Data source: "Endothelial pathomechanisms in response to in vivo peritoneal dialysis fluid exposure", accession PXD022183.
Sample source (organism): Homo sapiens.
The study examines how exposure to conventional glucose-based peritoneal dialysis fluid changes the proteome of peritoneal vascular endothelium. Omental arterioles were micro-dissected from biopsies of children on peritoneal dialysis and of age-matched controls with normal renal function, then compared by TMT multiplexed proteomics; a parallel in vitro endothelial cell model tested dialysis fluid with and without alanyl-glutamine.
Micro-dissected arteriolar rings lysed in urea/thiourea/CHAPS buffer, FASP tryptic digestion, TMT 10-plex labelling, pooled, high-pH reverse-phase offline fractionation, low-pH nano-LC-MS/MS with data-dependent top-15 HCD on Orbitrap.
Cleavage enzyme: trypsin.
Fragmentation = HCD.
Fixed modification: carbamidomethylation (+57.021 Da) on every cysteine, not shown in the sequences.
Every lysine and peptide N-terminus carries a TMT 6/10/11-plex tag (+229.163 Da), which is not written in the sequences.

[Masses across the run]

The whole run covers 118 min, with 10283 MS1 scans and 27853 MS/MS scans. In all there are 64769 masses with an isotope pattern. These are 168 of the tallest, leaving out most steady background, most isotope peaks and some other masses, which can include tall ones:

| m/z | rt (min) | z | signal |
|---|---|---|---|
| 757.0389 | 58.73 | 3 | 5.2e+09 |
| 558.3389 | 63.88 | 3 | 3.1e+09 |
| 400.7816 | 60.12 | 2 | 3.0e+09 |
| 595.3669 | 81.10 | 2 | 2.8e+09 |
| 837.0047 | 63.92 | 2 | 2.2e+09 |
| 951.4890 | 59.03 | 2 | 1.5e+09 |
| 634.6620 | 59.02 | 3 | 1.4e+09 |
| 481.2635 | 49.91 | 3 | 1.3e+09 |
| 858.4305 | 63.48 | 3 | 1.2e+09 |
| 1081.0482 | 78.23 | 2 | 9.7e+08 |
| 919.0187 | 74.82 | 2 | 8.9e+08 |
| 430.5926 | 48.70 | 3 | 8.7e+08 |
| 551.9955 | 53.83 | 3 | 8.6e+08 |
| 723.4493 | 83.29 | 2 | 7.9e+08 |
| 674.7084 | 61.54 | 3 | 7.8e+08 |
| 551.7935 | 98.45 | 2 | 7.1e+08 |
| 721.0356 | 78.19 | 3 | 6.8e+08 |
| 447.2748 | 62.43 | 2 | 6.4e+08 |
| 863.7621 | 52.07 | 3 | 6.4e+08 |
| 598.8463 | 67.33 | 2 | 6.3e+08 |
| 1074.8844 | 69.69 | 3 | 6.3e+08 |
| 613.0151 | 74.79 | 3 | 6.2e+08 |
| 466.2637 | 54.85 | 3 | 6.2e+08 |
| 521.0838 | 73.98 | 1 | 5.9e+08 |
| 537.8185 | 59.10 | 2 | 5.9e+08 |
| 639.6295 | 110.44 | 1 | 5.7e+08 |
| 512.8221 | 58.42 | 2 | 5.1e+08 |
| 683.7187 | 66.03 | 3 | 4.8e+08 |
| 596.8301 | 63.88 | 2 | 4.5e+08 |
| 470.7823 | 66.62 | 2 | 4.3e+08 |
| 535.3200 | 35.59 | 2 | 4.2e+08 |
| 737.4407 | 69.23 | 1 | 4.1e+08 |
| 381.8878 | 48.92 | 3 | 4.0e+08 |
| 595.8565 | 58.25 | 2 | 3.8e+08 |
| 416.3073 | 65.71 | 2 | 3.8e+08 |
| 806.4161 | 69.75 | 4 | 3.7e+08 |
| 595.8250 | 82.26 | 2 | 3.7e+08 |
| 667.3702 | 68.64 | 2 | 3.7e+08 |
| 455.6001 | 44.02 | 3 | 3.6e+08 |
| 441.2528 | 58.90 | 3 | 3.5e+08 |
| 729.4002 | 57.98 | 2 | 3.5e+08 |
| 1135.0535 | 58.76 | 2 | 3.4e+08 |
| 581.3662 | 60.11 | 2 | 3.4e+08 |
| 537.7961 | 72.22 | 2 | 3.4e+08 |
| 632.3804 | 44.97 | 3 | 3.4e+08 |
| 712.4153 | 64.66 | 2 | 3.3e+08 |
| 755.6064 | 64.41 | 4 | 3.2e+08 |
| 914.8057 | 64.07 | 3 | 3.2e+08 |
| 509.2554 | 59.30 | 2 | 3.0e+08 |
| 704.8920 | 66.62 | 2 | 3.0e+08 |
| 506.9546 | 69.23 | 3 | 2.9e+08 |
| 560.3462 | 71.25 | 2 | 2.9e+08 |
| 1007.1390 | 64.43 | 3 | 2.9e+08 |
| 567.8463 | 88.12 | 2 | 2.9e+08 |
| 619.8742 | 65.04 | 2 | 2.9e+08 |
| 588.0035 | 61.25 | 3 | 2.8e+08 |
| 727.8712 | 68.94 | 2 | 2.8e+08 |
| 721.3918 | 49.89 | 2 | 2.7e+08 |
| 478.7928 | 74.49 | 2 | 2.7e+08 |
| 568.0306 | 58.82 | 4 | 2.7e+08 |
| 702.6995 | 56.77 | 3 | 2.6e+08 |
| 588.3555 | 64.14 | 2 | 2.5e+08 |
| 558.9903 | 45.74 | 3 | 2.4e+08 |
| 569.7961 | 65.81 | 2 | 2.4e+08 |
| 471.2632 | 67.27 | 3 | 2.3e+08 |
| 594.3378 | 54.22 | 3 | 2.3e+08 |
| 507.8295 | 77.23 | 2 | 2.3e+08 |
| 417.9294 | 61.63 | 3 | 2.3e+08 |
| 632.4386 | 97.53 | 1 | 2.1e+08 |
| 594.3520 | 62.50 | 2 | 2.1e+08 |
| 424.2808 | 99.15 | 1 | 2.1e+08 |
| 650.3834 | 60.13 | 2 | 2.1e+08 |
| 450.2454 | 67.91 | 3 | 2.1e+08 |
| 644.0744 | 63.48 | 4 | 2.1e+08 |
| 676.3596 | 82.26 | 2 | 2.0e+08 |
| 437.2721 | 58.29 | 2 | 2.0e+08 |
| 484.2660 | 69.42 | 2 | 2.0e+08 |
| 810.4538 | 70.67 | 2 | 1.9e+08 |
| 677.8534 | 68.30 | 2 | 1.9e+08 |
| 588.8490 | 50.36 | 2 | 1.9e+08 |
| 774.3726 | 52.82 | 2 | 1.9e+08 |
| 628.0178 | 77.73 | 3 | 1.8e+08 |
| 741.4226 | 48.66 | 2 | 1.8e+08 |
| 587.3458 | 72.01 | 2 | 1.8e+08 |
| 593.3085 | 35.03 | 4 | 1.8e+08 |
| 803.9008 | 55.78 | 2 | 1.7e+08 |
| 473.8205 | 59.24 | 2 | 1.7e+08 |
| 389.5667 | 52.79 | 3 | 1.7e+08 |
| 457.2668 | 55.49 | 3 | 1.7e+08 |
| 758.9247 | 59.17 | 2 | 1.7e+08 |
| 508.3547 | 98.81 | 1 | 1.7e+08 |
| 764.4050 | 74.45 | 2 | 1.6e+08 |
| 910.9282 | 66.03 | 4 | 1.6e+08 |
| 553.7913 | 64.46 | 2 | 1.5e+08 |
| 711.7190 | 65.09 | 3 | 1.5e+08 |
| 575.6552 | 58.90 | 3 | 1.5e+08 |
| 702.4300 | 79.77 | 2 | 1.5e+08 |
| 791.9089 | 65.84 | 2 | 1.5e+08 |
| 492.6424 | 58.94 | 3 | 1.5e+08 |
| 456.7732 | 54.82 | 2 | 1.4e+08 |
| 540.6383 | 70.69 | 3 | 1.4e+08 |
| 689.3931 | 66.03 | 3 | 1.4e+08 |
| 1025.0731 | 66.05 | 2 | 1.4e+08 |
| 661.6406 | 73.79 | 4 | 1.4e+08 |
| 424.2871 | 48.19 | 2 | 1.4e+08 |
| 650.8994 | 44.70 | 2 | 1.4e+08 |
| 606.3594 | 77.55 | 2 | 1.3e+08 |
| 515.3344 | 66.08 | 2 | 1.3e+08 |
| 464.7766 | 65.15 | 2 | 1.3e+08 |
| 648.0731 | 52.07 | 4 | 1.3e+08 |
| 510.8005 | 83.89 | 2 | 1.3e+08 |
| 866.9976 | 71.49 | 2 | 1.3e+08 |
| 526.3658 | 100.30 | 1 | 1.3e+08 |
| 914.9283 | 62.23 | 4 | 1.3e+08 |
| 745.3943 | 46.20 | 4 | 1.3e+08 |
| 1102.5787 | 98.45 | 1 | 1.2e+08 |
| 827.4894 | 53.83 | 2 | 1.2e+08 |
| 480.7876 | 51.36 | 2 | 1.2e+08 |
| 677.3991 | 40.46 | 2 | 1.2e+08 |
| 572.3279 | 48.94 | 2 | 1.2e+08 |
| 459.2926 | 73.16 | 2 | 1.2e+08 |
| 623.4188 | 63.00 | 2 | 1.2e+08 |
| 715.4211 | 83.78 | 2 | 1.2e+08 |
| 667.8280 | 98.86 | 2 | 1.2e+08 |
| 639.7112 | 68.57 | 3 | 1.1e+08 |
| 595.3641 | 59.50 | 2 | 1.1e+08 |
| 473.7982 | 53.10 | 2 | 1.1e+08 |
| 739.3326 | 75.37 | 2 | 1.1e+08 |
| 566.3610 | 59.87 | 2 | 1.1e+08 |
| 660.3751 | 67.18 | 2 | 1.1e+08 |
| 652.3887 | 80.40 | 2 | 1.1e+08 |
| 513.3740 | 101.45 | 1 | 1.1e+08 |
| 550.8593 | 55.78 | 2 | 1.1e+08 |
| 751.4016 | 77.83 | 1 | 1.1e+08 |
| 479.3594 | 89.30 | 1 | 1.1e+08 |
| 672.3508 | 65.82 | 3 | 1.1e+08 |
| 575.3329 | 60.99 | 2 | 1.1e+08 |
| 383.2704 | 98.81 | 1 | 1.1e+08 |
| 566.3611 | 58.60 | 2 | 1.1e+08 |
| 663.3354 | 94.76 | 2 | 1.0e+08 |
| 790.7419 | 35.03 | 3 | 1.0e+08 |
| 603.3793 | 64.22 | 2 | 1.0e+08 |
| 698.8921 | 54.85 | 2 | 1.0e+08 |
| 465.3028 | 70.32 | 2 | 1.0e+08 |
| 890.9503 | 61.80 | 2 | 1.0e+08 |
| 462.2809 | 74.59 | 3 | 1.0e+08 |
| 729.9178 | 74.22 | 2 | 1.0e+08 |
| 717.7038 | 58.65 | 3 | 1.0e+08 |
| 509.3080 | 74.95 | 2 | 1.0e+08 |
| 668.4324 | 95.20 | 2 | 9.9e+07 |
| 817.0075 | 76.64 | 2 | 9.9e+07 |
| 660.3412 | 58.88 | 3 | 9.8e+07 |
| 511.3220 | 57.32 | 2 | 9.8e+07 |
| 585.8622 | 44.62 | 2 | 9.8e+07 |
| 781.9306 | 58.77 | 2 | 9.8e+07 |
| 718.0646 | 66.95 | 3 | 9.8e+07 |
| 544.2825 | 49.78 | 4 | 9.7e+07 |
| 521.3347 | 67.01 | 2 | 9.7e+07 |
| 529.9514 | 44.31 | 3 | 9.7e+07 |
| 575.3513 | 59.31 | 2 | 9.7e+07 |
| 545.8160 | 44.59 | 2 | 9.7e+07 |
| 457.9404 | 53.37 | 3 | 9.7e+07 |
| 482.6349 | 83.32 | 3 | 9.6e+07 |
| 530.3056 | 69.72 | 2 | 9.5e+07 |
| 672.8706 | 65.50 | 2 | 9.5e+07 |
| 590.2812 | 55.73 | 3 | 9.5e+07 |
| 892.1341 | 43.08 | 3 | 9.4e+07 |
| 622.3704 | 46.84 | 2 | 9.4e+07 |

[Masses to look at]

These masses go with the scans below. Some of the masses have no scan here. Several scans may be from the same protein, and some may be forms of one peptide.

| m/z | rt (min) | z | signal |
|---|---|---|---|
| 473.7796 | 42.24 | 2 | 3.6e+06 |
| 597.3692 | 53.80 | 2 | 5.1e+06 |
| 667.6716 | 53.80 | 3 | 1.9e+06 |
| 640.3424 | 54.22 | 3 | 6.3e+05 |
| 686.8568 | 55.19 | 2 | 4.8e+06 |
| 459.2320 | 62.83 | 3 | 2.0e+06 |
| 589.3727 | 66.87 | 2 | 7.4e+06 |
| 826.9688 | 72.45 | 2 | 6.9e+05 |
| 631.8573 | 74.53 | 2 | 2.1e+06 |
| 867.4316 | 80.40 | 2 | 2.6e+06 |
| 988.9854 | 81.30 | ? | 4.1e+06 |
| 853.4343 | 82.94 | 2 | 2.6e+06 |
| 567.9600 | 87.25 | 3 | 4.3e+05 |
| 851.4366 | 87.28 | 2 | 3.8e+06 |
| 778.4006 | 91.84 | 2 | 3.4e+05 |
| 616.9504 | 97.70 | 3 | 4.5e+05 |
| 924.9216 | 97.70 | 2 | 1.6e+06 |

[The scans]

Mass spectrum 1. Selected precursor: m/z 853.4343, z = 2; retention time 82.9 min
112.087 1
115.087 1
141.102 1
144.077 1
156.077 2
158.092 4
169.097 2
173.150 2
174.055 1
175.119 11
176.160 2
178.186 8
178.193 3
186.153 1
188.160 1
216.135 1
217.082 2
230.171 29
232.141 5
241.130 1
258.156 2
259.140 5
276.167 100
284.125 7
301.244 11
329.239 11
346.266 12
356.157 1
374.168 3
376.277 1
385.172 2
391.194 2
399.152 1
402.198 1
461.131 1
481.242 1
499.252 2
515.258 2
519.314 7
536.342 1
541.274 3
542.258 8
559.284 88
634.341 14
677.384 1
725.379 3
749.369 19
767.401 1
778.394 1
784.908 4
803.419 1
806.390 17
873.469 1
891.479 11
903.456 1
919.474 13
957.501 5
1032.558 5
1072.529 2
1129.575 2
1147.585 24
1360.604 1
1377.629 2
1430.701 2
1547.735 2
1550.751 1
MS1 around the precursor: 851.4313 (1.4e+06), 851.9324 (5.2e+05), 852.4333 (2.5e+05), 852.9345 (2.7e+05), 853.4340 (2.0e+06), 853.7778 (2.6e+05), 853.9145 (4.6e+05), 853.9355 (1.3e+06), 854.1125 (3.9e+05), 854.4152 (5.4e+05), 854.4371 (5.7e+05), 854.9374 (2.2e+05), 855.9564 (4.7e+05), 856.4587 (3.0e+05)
Rank 1: VW[Trp->Kynurenin]DDGIIDPADTR, probability 0.90
Peak identities:
  112.087 immonium R-NH3
  141.102 internal PA-CO
  158.092 y1-NH3+
  169.097 internal PA
  175.119 y1+
  217.082 internal DT
  230.171 cleaved tag
  258.156 y2-H2O+
  259.140 y2-NH3+
  276.167 y2+
  284.125 internal DPA
  301.244 a1+
  329.239 b1+
  374.168 y3-NH3+
  385.172 internal PADT
  391.194 y3+
  399.152 internal DPAD
  519.314 b2+
  541.274 y5-H2O+
  542.258 y5-NH3+
  559.284 y5+
  634.341 b3+
  749.369 b4+
  778.394 a5+
  806.390 b5+
  891.479 a6+
  919.474 b6+
  957.501 y9+
  1032.558 b7+
  1072.529 y10+
  1129.575 b8-H2O+
  1147.585 b8+
  1360.604 y12-NH3+
  1377.629 y12+
  1430.701 b11+

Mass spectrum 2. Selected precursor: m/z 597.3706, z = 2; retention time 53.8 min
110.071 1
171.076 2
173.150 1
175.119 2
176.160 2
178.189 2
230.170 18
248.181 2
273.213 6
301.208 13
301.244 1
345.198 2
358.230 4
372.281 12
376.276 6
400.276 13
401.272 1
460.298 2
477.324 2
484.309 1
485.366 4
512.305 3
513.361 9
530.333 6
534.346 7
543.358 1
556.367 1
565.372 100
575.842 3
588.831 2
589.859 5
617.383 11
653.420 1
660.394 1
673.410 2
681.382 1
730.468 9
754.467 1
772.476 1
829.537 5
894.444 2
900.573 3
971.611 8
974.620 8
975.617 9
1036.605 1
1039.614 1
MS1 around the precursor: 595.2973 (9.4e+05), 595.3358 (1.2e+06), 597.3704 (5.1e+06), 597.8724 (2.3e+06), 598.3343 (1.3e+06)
Rank 1: AVLM[Oxidation]GTK, probability 0.99
Peak identities:
  230.170 cleaved tag
  273.213 a1+
  301.208 b1+
  372.281 a2+
  376.276 y1+
  400.276 b2+
  460.298 y2-NH3+
  477.324 y2+
  485.366 a3+
  513.361 b3+
  534.346 y3+
  565.372 p-CH4SO++
  617.383 y4-CH4SO+
  653.420 b5-CH4SO+
  660.394 b4+
  681.382 y4+
  730.468 y5-CH4SO+
  754.467 b6-CH4SO+
  829.537 y6-CH4SO+

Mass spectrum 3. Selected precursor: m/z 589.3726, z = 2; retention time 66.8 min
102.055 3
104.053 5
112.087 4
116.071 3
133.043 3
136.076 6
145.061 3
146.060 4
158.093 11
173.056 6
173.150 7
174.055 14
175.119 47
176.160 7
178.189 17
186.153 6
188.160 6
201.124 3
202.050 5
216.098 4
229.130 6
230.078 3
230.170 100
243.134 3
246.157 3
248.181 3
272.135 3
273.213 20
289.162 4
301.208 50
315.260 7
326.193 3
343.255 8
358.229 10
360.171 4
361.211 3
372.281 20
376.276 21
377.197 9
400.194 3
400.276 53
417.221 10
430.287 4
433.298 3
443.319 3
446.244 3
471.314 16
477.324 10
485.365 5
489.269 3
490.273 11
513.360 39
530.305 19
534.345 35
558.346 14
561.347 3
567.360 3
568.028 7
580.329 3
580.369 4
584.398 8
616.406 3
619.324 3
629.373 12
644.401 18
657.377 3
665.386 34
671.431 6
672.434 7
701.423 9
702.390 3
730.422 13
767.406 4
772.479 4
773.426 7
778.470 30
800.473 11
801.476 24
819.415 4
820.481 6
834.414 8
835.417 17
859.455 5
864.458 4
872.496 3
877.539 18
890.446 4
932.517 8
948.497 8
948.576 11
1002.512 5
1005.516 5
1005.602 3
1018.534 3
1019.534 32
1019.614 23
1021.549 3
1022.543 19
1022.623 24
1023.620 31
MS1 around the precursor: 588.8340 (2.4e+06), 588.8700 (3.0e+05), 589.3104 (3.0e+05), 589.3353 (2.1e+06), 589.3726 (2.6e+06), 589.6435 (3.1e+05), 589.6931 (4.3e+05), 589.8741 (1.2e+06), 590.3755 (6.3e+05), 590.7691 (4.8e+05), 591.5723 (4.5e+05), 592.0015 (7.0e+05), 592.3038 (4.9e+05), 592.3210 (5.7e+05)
Relative to scan 2, the neutral mass is about 16.00 Da lighter. The peaks in common include that scan's b1+, b2+, b3+, y1+, y2+ and y3+. Moved by the same mass: that scan's b4+ to 644.401, y4+ to 665.386.
Rank 1: AVLMGTK, probability 0.98
Peak identities:
  104.053 immonium M
  230.170 cleaved tag
  273.213 a1+
  301.208 b1+
  372.281 a2+
  376.276 y1+
  400.276 b2+
  477.324 y2+
  485.365 a3+
  513.360 b3+
  534.345 y3+
  580.369 p-H2O++
  616.406 a4+
  644.401 b4+
  665.386 y4+
  701.423 b5+
  778.470 y5+
  877.539 y6+
Likely also present: ISQLEMAR, 2+, precursor 588.83. Ions: y1+ 175.119, y2+ 246.157, y3+ 377.197, b2+ 430.287, b3+ 558.346, y5+ 619.324, b4+ 671.431, b5+ 800.473, y7+ 834.414

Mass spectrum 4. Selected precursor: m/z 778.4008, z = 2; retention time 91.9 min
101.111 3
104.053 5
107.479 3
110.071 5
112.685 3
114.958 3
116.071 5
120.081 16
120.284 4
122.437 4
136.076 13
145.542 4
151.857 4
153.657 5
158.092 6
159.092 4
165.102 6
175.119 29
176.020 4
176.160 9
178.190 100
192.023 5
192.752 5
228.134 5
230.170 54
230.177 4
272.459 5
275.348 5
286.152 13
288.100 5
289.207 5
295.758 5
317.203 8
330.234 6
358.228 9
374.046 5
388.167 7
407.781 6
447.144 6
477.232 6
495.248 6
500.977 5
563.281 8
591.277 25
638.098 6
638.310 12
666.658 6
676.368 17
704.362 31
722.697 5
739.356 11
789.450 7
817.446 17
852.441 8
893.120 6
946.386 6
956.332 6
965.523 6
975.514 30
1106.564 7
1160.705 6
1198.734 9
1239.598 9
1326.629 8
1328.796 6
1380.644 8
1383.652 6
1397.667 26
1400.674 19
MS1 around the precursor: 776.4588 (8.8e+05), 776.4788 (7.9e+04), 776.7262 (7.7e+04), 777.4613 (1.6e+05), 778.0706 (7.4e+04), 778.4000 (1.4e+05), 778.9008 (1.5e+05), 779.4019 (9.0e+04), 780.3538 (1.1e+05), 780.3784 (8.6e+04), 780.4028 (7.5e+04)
Rank 1: SCNLITGMFQR, probability 0.99
Peak identities:
  104.053 immonium M
  120.081 immonium F
  158.092 y1-NH3+
  175.119 y1+
  230.170 cleaved tag
  286.152 y2-NH3+
  289.207 a1+
  317.203 b1+
  388.167 internal CNL
  477.232 b2+
  563.281 a3+
  591.277 b3+
  638.310 y5+
  676.368 a4+
  704.362 b4+
  739.356 y6+
  789.450 a5+
  817.446 b5+
  852.441 y7+
  965.523 y8+
  975.514 b7+
  1106.564 b8+
  1239.598 y10+

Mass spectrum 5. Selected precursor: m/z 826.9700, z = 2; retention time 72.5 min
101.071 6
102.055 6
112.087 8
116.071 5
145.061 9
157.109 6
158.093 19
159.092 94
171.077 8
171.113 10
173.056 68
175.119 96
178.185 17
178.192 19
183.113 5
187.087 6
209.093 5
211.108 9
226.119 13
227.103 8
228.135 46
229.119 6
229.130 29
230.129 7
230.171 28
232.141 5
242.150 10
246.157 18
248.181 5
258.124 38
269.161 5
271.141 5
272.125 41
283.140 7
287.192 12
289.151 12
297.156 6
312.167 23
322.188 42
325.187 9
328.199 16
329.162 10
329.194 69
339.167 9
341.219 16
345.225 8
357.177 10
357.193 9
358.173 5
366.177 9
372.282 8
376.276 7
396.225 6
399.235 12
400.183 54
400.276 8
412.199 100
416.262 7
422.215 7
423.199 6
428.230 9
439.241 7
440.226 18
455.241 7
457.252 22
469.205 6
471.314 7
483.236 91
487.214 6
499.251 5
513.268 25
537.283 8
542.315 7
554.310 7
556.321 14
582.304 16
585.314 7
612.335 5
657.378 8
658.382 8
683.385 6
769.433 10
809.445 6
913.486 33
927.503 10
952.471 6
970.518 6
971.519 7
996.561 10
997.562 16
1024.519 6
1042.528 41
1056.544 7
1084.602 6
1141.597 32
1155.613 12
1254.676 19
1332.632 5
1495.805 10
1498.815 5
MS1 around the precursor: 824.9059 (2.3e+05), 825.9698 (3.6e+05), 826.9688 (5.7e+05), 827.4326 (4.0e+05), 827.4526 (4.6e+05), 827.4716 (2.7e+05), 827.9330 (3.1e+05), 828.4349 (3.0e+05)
Rank 1: GIAADGANALLPANR, probability 0.90
Peak identities:
  112.087 immonium R-NH3
  157.109 y1-H2O+
  158.093 y1-NH3+
  175.119 y1+
  230.171 cleaved tag
  287.192 b1+
  372.282 a2+
  400.276 b2+
  439.241 y4-H2O+
  440.226 y4-NH3+
  457.252 y4+
  471.314 b3+
  657.378 b5+
  970.518 b9+
  996.561 y10+

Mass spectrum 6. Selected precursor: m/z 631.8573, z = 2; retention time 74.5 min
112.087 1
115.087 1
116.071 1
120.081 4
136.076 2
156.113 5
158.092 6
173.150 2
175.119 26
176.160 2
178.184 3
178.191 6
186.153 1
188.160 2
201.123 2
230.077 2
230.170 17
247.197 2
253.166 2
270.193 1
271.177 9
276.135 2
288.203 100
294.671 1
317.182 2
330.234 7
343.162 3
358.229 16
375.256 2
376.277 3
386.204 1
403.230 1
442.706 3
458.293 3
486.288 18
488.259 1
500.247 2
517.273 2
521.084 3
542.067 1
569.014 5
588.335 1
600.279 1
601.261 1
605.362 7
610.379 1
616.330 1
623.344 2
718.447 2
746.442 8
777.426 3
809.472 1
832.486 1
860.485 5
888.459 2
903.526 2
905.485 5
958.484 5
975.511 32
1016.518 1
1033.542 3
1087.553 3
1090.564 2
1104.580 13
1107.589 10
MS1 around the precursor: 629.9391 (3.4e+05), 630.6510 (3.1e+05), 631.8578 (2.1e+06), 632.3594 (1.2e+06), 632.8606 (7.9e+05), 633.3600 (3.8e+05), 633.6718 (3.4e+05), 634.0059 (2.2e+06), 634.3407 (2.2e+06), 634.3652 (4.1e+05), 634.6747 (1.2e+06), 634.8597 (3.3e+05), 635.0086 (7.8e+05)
Rank 1: QQFLNDLR, probability 0.99
Peak identities:
  112.087 immonium R-NH3
  120.081 immonium F
  158.092 y1-NH3+
  175.119 y1+
  230.077 internal ND
  230.170 cleaved tag
  270.193 y2-H2O+
  271.177 y2-NH3+
  276.135 internal QF
  288.203 y2+
  330.234 a1+
  343.162 internal LND
  358.229 b1+
  386.204 y3-NH3+
  403.230 y3+
  458.293 a2+
  486.288 b2+
  500.247 y4-NH3+
  517.273 y4+
  605.362 a3+
  616.330 b3-NH3+
  623.344 p-NH3++
  718.447 a4+
  746.442 b4+
  777.426 y6+
  832.486 a5+
  860.485 b5+
  888.459 y7-NH3+
  905.485 y7+
  958.484 b6-NH3+
  975.511 b6+

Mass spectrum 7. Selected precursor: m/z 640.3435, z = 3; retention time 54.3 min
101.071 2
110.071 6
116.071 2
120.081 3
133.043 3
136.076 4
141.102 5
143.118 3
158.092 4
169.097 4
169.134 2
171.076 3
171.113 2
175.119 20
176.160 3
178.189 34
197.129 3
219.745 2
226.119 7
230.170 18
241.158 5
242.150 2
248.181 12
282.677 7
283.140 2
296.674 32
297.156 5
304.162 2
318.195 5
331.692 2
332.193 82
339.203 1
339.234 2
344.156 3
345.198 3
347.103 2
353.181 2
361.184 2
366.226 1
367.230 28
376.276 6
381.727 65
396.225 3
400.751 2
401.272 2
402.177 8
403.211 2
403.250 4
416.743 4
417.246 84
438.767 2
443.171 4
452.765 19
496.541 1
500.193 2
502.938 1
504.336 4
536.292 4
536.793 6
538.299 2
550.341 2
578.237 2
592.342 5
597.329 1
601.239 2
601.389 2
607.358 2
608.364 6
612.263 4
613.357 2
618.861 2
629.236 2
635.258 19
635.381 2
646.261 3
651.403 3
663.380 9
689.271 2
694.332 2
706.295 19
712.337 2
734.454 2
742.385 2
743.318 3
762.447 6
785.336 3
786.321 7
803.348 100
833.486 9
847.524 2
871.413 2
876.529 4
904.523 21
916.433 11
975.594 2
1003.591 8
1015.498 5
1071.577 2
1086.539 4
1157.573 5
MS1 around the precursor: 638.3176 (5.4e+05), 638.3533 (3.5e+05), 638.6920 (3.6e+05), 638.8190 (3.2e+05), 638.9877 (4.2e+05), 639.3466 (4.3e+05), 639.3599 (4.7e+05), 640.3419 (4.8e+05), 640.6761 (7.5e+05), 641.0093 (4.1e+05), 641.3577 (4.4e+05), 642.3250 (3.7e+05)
Rank 1: HPQAVAAVLPAGGCGER, probability 0.99
Peak identities:
  101.071 immonium Q
  110.071 immonium H
  133.043 immonium C(cam)
  141.102 internal PA-CO
  143.118 internal AV-CO
  158.092 y1-NH3+
  169.097 internal PA
  171.113 internal AV
  175.119 y1+
  226.119 internal PQ
  230.170 cleaved tag
  242.150 internal AVA
  283.140 internal PAGG
  296.674 b3++
  297.156 internal PQA
  304.162 y2+
  332.193 b4++
  339.203 internal LPAG
  339.234 a1+
  344.156 y3-NH3+
  347.103 internal CGE
  361.184 y3+
  367.230 b1+
  381.727 b5++
  396.225 internal PQAV
  402.177 y8++
  417.246 b6++
  443.171 internal PAGGC
  452.765 b7++
  500.193 internal PAGGCG
  538.299 internal PQAVAA
  578.237 y5+
  592.342 b3+
  635.258 y6+
  635.381 a4+
  663.380 b4+
  689.271 y7-NH3+
  706.295 y7+
  734.454 a5+
  762.447 b5+
  785.336 y8-H2O+
  786.321 y8-NH3+
  803.348 y8+
  833.486 b6+
  876.529 a7+
  904.523 b7+
  916.433 y9+
  975.594 a8+
  1003.591 b8+
  1015.498 y10+
  1086.539 y11+
  1157.573 y12+

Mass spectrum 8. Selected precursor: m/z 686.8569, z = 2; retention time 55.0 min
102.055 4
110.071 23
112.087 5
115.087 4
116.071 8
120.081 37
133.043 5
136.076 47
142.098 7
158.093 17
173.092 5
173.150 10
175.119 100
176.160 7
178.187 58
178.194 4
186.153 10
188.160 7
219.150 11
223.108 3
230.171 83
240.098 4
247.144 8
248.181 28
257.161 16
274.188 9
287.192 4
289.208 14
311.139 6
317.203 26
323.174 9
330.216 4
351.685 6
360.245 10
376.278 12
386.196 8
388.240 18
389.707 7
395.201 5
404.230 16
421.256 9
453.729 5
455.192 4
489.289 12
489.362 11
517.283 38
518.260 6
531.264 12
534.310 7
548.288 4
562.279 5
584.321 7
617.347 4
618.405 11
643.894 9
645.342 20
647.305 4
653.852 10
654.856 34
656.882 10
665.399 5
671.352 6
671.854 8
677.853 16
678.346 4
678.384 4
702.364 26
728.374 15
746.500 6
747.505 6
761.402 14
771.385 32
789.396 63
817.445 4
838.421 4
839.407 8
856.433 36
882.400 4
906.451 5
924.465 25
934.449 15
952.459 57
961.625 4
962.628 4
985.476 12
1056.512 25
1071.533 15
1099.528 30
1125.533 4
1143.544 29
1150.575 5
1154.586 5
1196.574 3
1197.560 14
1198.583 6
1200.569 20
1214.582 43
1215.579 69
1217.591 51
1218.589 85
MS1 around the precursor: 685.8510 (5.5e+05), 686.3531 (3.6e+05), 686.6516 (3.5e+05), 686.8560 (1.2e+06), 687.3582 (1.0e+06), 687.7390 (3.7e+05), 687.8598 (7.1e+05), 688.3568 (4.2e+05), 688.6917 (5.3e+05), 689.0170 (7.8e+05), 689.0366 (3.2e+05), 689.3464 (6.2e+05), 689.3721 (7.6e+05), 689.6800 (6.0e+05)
Rank 1: SAEQGSYFVR, probability 0.99
Peak identities:
  102.055 immonium E
  112.087 immonium R-NH3
  120.081 immonium F
  136.076 immonium Y
  158.093 y1-NH3+
  175.119 y1+
  219.150 internal FV-CO
  230.171 cleaved tag
  247.144 internal FV
  257.161 y2-NH3+
  274.188 y2+
  289.208 a1+
  311.139 internal YF
  317.203 b1+
  360.245 a2+
  388.240 b2+
  404.230 y3-NH3+
  421.256 y3+
  455.192 internal GSYF
  489.289 a3+
  517.283 b3+
  584.321 y4+
  617.347 a4+
  645.342 b4+
  671.352 y5+
  677.853 p-H2O++
  678.346 p-NH3++
  702.364 b5+
  728.374 y6+
  761.402 a6+
  771.385 b6-H2O+
  789.396 b6+
  838.421 y7-H2O+
  839.407 y7-NH3+
  856.433 y7+
  924.465 a7+
  934.449 b7-H2O+
  952.459 b7+
  985.476 y8+
  1056.512 y9+
  1071.533 a8+
  1099.528 b8+

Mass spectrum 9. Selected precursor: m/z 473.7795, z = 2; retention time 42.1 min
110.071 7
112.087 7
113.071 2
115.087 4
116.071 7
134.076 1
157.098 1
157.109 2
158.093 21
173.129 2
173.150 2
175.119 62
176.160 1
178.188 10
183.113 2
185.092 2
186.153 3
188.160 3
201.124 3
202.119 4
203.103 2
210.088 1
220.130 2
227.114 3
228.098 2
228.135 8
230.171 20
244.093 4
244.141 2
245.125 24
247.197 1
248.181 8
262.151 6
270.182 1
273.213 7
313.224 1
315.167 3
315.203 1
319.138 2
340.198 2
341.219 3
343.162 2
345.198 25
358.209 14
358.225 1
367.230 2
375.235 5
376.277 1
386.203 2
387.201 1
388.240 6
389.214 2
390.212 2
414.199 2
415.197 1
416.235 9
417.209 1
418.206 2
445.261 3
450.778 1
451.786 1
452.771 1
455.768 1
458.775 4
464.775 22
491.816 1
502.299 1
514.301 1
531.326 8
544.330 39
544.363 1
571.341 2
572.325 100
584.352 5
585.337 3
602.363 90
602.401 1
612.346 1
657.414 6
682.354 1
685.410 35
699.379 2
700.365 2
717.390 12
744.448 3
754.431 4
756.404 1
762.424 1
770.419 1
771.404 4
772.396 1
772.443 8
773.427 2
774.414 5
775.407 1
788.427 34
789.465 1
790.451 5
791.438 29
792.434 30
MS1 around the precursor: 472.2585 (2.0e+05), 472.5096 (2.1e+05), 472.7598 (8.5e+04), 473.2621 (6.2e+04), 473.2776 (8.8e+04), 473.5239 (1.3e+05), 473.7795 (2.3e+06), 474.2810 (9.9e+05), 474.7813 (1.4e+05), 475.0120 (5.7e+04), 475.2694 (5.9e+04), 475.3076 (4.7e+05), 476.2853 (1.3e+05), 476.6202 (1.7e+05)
Rank 1: DAGVLSR, probability 0.65
Peak identities:
  112.087 immonium R-NH3
  157.098 internal GV
  157.109 y1-H2O+
  158.093 y1-NH3+
  173.129 internal LS-CO
  175.119 y1+
  183.113 internal LS-H2O
  201.124 internal LS
  228.135 internal AGV
  230.171 cleaved tag
  244.141 y2-H2O+
  245.125 y2-NH3+
  262.151 y2+
  270.182 internal GVL
  341.219 internal AGVL
  345.198 b1+
  358.209 y3-NH3+
  375.235 y3+
  388.240 a2+
  416.235 b2+
  445.261 a3+
  464.775 p-H2O++
  514.301 y5-NH3+
  531.326 y5+
  544.330 a4+
  572.325 b4+
  584.352 y6-H2O+
  585.337 y6-NH3+
  602.363 y6+
  657.414 a5+
  685.410 b5+
  744.448 a6+
  754.431 b6-H2O+
  772.443 b6+

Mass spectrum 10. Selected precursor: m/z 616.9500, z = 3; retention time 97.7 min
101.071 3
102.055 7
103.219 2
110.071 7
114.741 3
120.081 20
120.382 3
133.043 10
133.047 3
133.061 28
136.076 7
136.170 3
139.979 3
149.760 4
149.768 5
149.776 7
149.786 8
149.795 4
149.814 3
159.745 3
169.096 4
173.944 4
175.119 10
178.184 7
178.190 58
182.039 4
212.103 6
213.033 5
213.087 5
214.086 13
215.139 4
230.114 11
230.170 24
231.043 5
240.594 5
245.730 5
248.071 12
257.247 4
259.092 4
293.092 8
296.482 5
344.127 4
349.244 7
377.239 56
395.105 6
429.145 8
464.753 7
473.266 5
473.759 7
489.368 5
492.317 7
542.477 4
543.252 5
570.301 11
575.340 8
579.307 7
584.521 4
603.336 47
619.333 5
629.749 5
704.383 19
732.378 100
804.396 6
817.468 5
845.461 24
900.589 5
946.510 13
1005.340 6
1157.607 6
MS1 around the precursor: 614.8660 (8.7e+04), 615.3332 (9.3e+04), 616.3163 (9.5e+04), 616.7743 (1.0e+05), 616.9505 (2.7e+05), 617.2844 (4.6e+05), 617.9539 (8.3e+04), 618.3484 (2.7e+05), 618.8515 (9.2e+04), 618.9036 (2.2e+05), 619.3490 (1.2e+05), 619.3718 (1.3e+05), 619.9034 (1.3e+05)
Rank 1: FPEELTQTFM[Oxidation]SCN, probability 0.99
Peak identities:
  101.071 immonium Q
  102.055 immonium E
  120.081 immonium F
  133.043 immonium C(cam)
  133.061 y1+
  212.103 internal TQ-H2O
  215.139 internal LT
  230.114 internal TQ
  230.170 cleaved tag
  248.071 internal SC
  259.092 internal EE
  293.092 y2+
  349.244 a1+
  377.239 b1+
  395.105 internal M[Oxidation]SC
  575.340 a3+
  603.336 b3+
  704.383 a4+
  732.378 b4+
  817.468 a5+
  845.461 b5+
  946.510 b6+
  1157.607 b8-H2O+

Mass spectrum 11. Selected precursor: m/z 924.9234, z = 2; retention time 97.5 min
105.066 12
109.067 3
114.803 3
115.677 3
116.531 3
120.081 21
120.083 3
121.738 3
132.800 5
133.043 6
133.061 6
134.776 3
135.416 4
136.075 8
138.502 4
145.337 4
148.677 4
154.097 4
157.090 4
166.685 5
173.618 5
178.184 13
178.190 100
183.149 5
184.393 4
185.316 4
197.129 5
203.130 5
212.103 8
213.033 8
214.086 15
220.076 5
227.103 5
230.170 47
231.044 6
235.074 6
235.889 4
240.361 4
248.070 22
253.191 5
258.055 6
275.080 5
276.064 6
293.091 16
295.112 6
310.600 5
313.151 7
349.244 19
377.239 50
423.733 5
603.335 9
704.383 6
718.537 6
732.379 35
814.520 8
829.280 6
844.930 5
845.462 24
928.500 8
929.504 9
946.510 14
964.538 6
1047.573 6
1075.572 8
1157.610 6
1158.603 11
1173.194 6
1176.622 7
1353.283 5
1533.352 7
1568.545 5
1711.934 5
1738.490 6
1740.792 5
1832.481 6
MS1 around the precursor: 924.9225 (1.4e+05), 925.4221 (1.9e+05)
Same neutral mass as scan 10, at another charge and at about the same time. The peaks in common include that scan's b1+, b3+, b4+, b5+, b6+, y1+ and y2+.
Rank 1: FPEELTQTFM[Oxidation]SCN, probability 0.99
Peak identities:
  120.081 immonium F
  133.043 immonium C(cam)
  133.061 y1+
  230.170 cleaved tag
  275.080 y2-H2O+
  276.064 y2-NH3+
  293.091 y2+
  349.244 a1+
  377.239 b1+
  603.335 b3+
  704.383 a4+
  732.379 b4+
  845.462 b5+
  928.500 b6-H2O+
  946.510 b6+
  1157.610 b8-H2O+

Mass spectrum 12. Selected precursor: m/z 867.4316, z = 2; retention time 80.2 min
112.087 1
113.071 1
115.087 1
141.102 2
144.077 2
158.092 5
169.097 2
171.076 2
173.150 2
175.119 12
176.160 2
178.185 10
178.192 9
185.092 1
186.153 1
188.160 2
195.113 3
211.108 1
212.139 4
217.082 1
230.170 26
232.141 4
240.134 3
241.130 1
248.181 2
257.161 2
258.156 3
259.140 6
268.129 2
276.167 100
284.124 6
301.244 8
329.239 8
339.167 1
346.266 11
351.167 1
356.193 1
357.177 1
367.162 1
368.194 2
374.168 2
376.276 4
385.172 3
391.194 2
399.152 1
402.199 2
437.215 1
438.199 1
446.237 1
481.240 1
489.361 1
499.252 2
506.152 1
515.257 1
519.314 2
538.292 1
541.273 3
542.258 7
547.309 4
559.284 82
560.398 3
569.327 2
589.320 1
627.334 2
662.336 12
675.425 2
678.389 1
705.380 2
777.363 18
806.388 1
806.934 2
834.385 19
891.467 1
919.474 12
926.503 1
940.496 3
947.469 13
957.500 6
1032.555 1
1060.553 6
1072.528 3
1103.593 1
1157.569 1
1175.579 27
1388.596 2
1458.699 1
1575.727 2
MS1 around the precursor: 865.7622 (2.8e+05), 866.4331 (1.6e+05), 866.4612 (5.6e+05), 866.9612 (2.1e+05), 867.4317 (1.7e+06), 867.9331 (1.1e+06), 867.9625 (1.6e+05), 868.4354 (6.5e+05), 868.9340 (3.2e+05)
Against scan 1, this peptide measures about 27.99 Da heavier. Shared peaks include scan 1's b1+, y1+, y2+, y3+, y5+, y9+ and y10+. Moved by the same mass: that scan's b2+ to 547.309, b3+ to 662.336, b4+ to 777.363, b5+ to 834.385, b6+ to 947.469.
Rank 1: VW[Dioxidation]DDGIIDPADTR, probability 0.90
Peak identities:
  112.087 immonium R-NH3
  141.102 internal PA-CO
  158.092 y1-NH3+
  169.097 internal PA
  175.119 y1+
  217.082 internal DT
  230.170 cleaved tag
  258.156 y2-H2O+
  259.140 y2-NH3+
  276.167 y2+
  284.124 internal DPA
  301.244 a1+
  329.239 b1+
  374.168 y3-NH3+
  385.172 internal PADT
  391.194 y3+
  399.152 internal DPAD
  506.152 internal W[Dioxidation]DDG
  519.314 a2+
  541.273 y5-H2O+
  542.258 y5-NH3+
  547.309 b2+
  559.284 y5+
  662.336 b3+
  777.363 b4+
  806.388 a5+
  834.385 b5+
  919.474 a6+
  947.469 b6+
  957.500 y9+
  1032.555 a7+
  1060.553 b7+
  1072.528 y10+
  1157.569 b8-H2O+
  1175.579 b8+
  1388.596 y12-NH3+
  1458.699 b11+

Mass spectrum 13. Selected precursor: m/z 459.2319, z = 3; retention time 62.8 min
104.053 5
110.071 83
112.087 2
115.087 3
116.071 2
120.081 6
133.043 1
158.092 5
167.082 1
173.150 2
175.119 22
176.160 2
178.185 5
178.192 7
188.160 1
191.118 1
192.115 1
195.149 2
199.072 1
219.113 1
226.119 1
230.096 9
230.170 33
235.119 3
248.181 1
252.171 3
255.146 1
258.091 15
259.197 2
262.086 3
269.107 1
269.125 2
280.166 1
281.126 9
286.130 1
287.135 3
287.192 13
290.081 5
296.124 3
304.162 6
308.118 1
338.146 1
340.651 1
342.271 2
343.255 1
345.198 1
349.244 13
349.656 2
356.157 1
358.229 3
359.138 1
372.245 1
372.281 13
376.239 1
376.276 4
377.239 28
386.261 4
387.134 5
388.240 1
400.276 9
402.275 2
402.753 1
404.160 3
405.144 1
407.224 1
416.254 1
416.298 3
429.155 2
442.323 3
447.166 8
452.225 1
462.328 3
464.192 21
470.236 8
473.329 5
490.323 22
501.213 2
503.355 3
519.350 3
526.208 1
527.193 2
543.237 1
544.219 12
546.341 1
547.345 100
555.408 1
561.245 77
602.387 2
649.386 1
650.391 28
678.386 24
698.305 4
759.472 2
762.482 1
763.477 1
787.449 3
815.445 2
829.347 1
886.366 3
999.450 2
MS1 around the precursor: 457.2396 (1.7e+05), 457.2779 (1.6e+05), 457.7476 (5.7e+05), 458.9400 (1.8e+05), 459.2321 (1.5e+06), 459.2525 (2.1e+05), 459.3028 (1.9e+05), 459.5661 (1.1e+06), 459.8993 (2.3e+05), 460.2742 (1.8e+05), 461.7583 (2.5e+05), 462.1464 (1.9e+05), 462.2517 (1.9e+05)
Rank 1: FLGMHPCER, probability 0.99
Peak identities:
  104.053 immonium M
  110.071 immonium H
  112.087 immonium R-NH3
  120.081 immonium F
  133.043 immonium C(cam)
  158.092 y1-NH3+
  175.119 y1+
  230.096 internal PC-CO
  230.170 cleaved tag
  235.119 internal HP
  258.091 internal PC
  262.086 internal CE-CO
  269.107 internal MH
  281.126 y4++
  287.135 y2-NH3+
  290.081 internal CE
  304.162 y2+
  340.651 y5-H2O++
  349.244 a1+
  349.656 y5++
  377.239 b1+
  387.134 internal PCE
  447.166 y3-NH3+
  462.328 a2+
  464.192 y3+
  490.323 b2+
  519.350 a3+
  543.237 y4-H2O+
  544.219 y4-NH3+
  547.345 b3+
  561.245 y4+
  650.391 a4+
  678.386 b4+
  698.305 y5+
  787.449 a5+
  815.445 b5+
  829.347 y6+
  886.366 y7+
  999.450 y8+

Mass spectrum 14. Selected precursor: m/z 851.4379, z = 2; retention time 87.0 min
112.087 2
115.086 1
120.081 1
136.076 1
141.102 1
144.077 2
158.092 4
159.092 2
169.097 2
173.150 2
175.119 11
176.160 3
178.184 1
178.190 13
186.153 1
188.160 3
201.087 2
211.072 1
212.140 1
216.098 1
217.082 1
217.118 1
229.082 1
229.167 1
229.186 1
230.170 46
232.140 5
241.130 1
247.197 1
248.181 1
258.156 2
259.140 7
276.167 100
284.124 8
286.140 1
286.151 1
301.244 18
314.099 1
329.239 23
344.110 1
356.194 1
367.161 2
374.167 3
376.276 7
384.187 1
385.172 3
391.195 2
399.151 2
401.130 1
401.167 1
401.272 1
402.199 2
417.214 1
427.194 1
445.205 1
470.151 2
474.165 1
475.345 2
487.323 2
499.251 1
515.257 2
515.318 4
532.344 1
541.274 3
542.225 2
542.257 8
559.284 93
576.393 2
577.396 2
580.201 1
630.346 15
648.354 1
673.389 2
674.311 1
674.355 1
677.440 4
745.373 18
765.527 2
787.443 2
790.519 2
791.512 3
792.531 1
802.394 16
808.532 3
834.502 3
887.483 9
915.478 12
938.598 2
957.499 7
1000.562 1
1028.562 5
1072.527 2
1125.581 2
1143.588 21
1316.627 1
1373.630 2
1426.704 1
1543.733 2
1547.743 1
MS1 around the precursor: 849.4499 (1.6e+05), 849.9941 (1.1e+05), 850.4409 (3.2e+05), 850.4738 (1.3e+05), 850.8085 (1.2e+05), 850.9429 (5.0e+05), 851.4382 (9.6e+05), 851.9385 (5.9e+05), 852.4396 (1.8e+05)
Relative to scan 1, the neutral mass is about 3.99 Da lighter. Recurring here: that scan's b1+, y1+, y2+, y3+, y5+, y9+ and y10+. Moved by the same mass: that scan's b2+ to 515.318, b3+ to 630.346, b4+ to 745.373, b5+ to 802.394, b6+ to 915.478.
Rank 1: VWDDGIIDPADTR, probability 0.99
Peak identities:
  112.087 immonium R-NH3
  141.102 internal PA-CO
  158.092 y1-NH3+
  159.092 immonium W
  169.097 internal PA
  175.119 y1+
  217.082 internal DT
  230.170 cleaved tag
  258.156 y2-H2O+
  259.140 y2-NH3+
  276.167 y2+
  284.124 internal DPA
  286.140 internal DGI
  301.244 a1+
  329.239 b1+
  374.167 y3-NH3+
  385.172 internal PADT
  391.195 y3+
  399.151 internal DPAD
  401.167 internal DDGI
  445.205 y4-NH3+
  474.165 internal WDDG
  487.323 a2+
  515.318 b2+
  541.274 y5-H2O+
  542.257 y5-NH3+
  559.284 y5+
  630.346 b3+
  674.311 y6+
  745.373 b4+
  802.394 b5+
  887.483 a6+
  915.478 b6+
  957.499 y9+
  1000.562 a7+
  1028.562 b7+
  1072.527 y10+
  1125.581 b8-H2O+
  1143.588 b8+
  1373.630 y12+
  1426.704 b11+

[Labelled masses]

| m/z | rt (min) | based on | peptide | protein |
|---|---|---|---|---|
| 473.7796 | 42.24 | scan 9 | DAGVLSR (uncertain) | PLIN4, if the peptide is right |
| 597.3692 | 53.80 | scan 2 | AVLM[Oxidation]GTK | PLIN4 |
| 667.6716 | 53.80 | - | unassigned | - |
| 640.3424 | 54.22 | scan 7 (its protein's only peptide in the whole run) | HPQAVAAVLPAGGCGER | CRPPA (rests on one peptide) |
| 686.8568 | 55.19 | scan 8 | SAEQGSYFVR | PLIN4 |
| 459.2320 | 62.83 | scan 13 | FLGMHPCER | COPG1 |
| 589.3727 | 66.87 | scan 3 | AVLMGTK | PLIN4 |
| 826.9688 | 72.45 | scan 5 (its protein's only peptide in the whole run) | GIAADGANALLPANR | RPAP3 (rests on one peptide) |
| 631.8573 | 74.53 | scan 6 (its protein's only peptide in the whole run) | QQFLNDLR | SEC24D (rests on one peptide) |
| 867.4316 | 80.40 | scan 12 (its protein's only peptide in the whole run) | VW[Dioxidation]DDGIIDPADTR | MCCC2 (rests on one peptide) |
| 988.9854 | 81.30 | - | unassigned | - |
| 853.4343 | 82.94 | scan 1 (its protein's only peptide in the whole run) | VW[Trp->Kynurenin]DDGIIDPADTR | MCCC2 (rests on one peptide) |
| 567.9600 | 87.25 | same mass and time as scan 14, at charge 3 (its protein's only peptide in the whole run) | VWDDGIIDPADTR | MCCC2 (rests on one peptide) |
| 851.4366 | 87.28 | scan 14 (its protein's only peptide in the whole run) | VWDDGIIDPADTR | MCCC2 (rests on one peptide) |
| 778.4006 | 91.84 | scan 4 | SCNLITGMFQR | EEF1G |
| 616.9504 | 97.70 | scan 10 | FPEELTQTFM[Oxidation]SCN | EEF1G |
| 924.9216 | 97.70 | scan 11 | FPEELTQTFM[Oxidation]SCN | EEF1G |

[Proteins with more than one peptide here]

- Scans 2, 3 and 8: 2 peptides of Perilipin-4 (PLIN4, Q96Q06). These scans cover residues 988-994 and 1185-1194 of its 1371 residues. Scan 9 may belong here too.
- Scans 4, 10 and 11: 2 peptides of Elongation factor 1-gamma (EEF1G, P26641). These scans cover residues 328-348 of its 437 residues.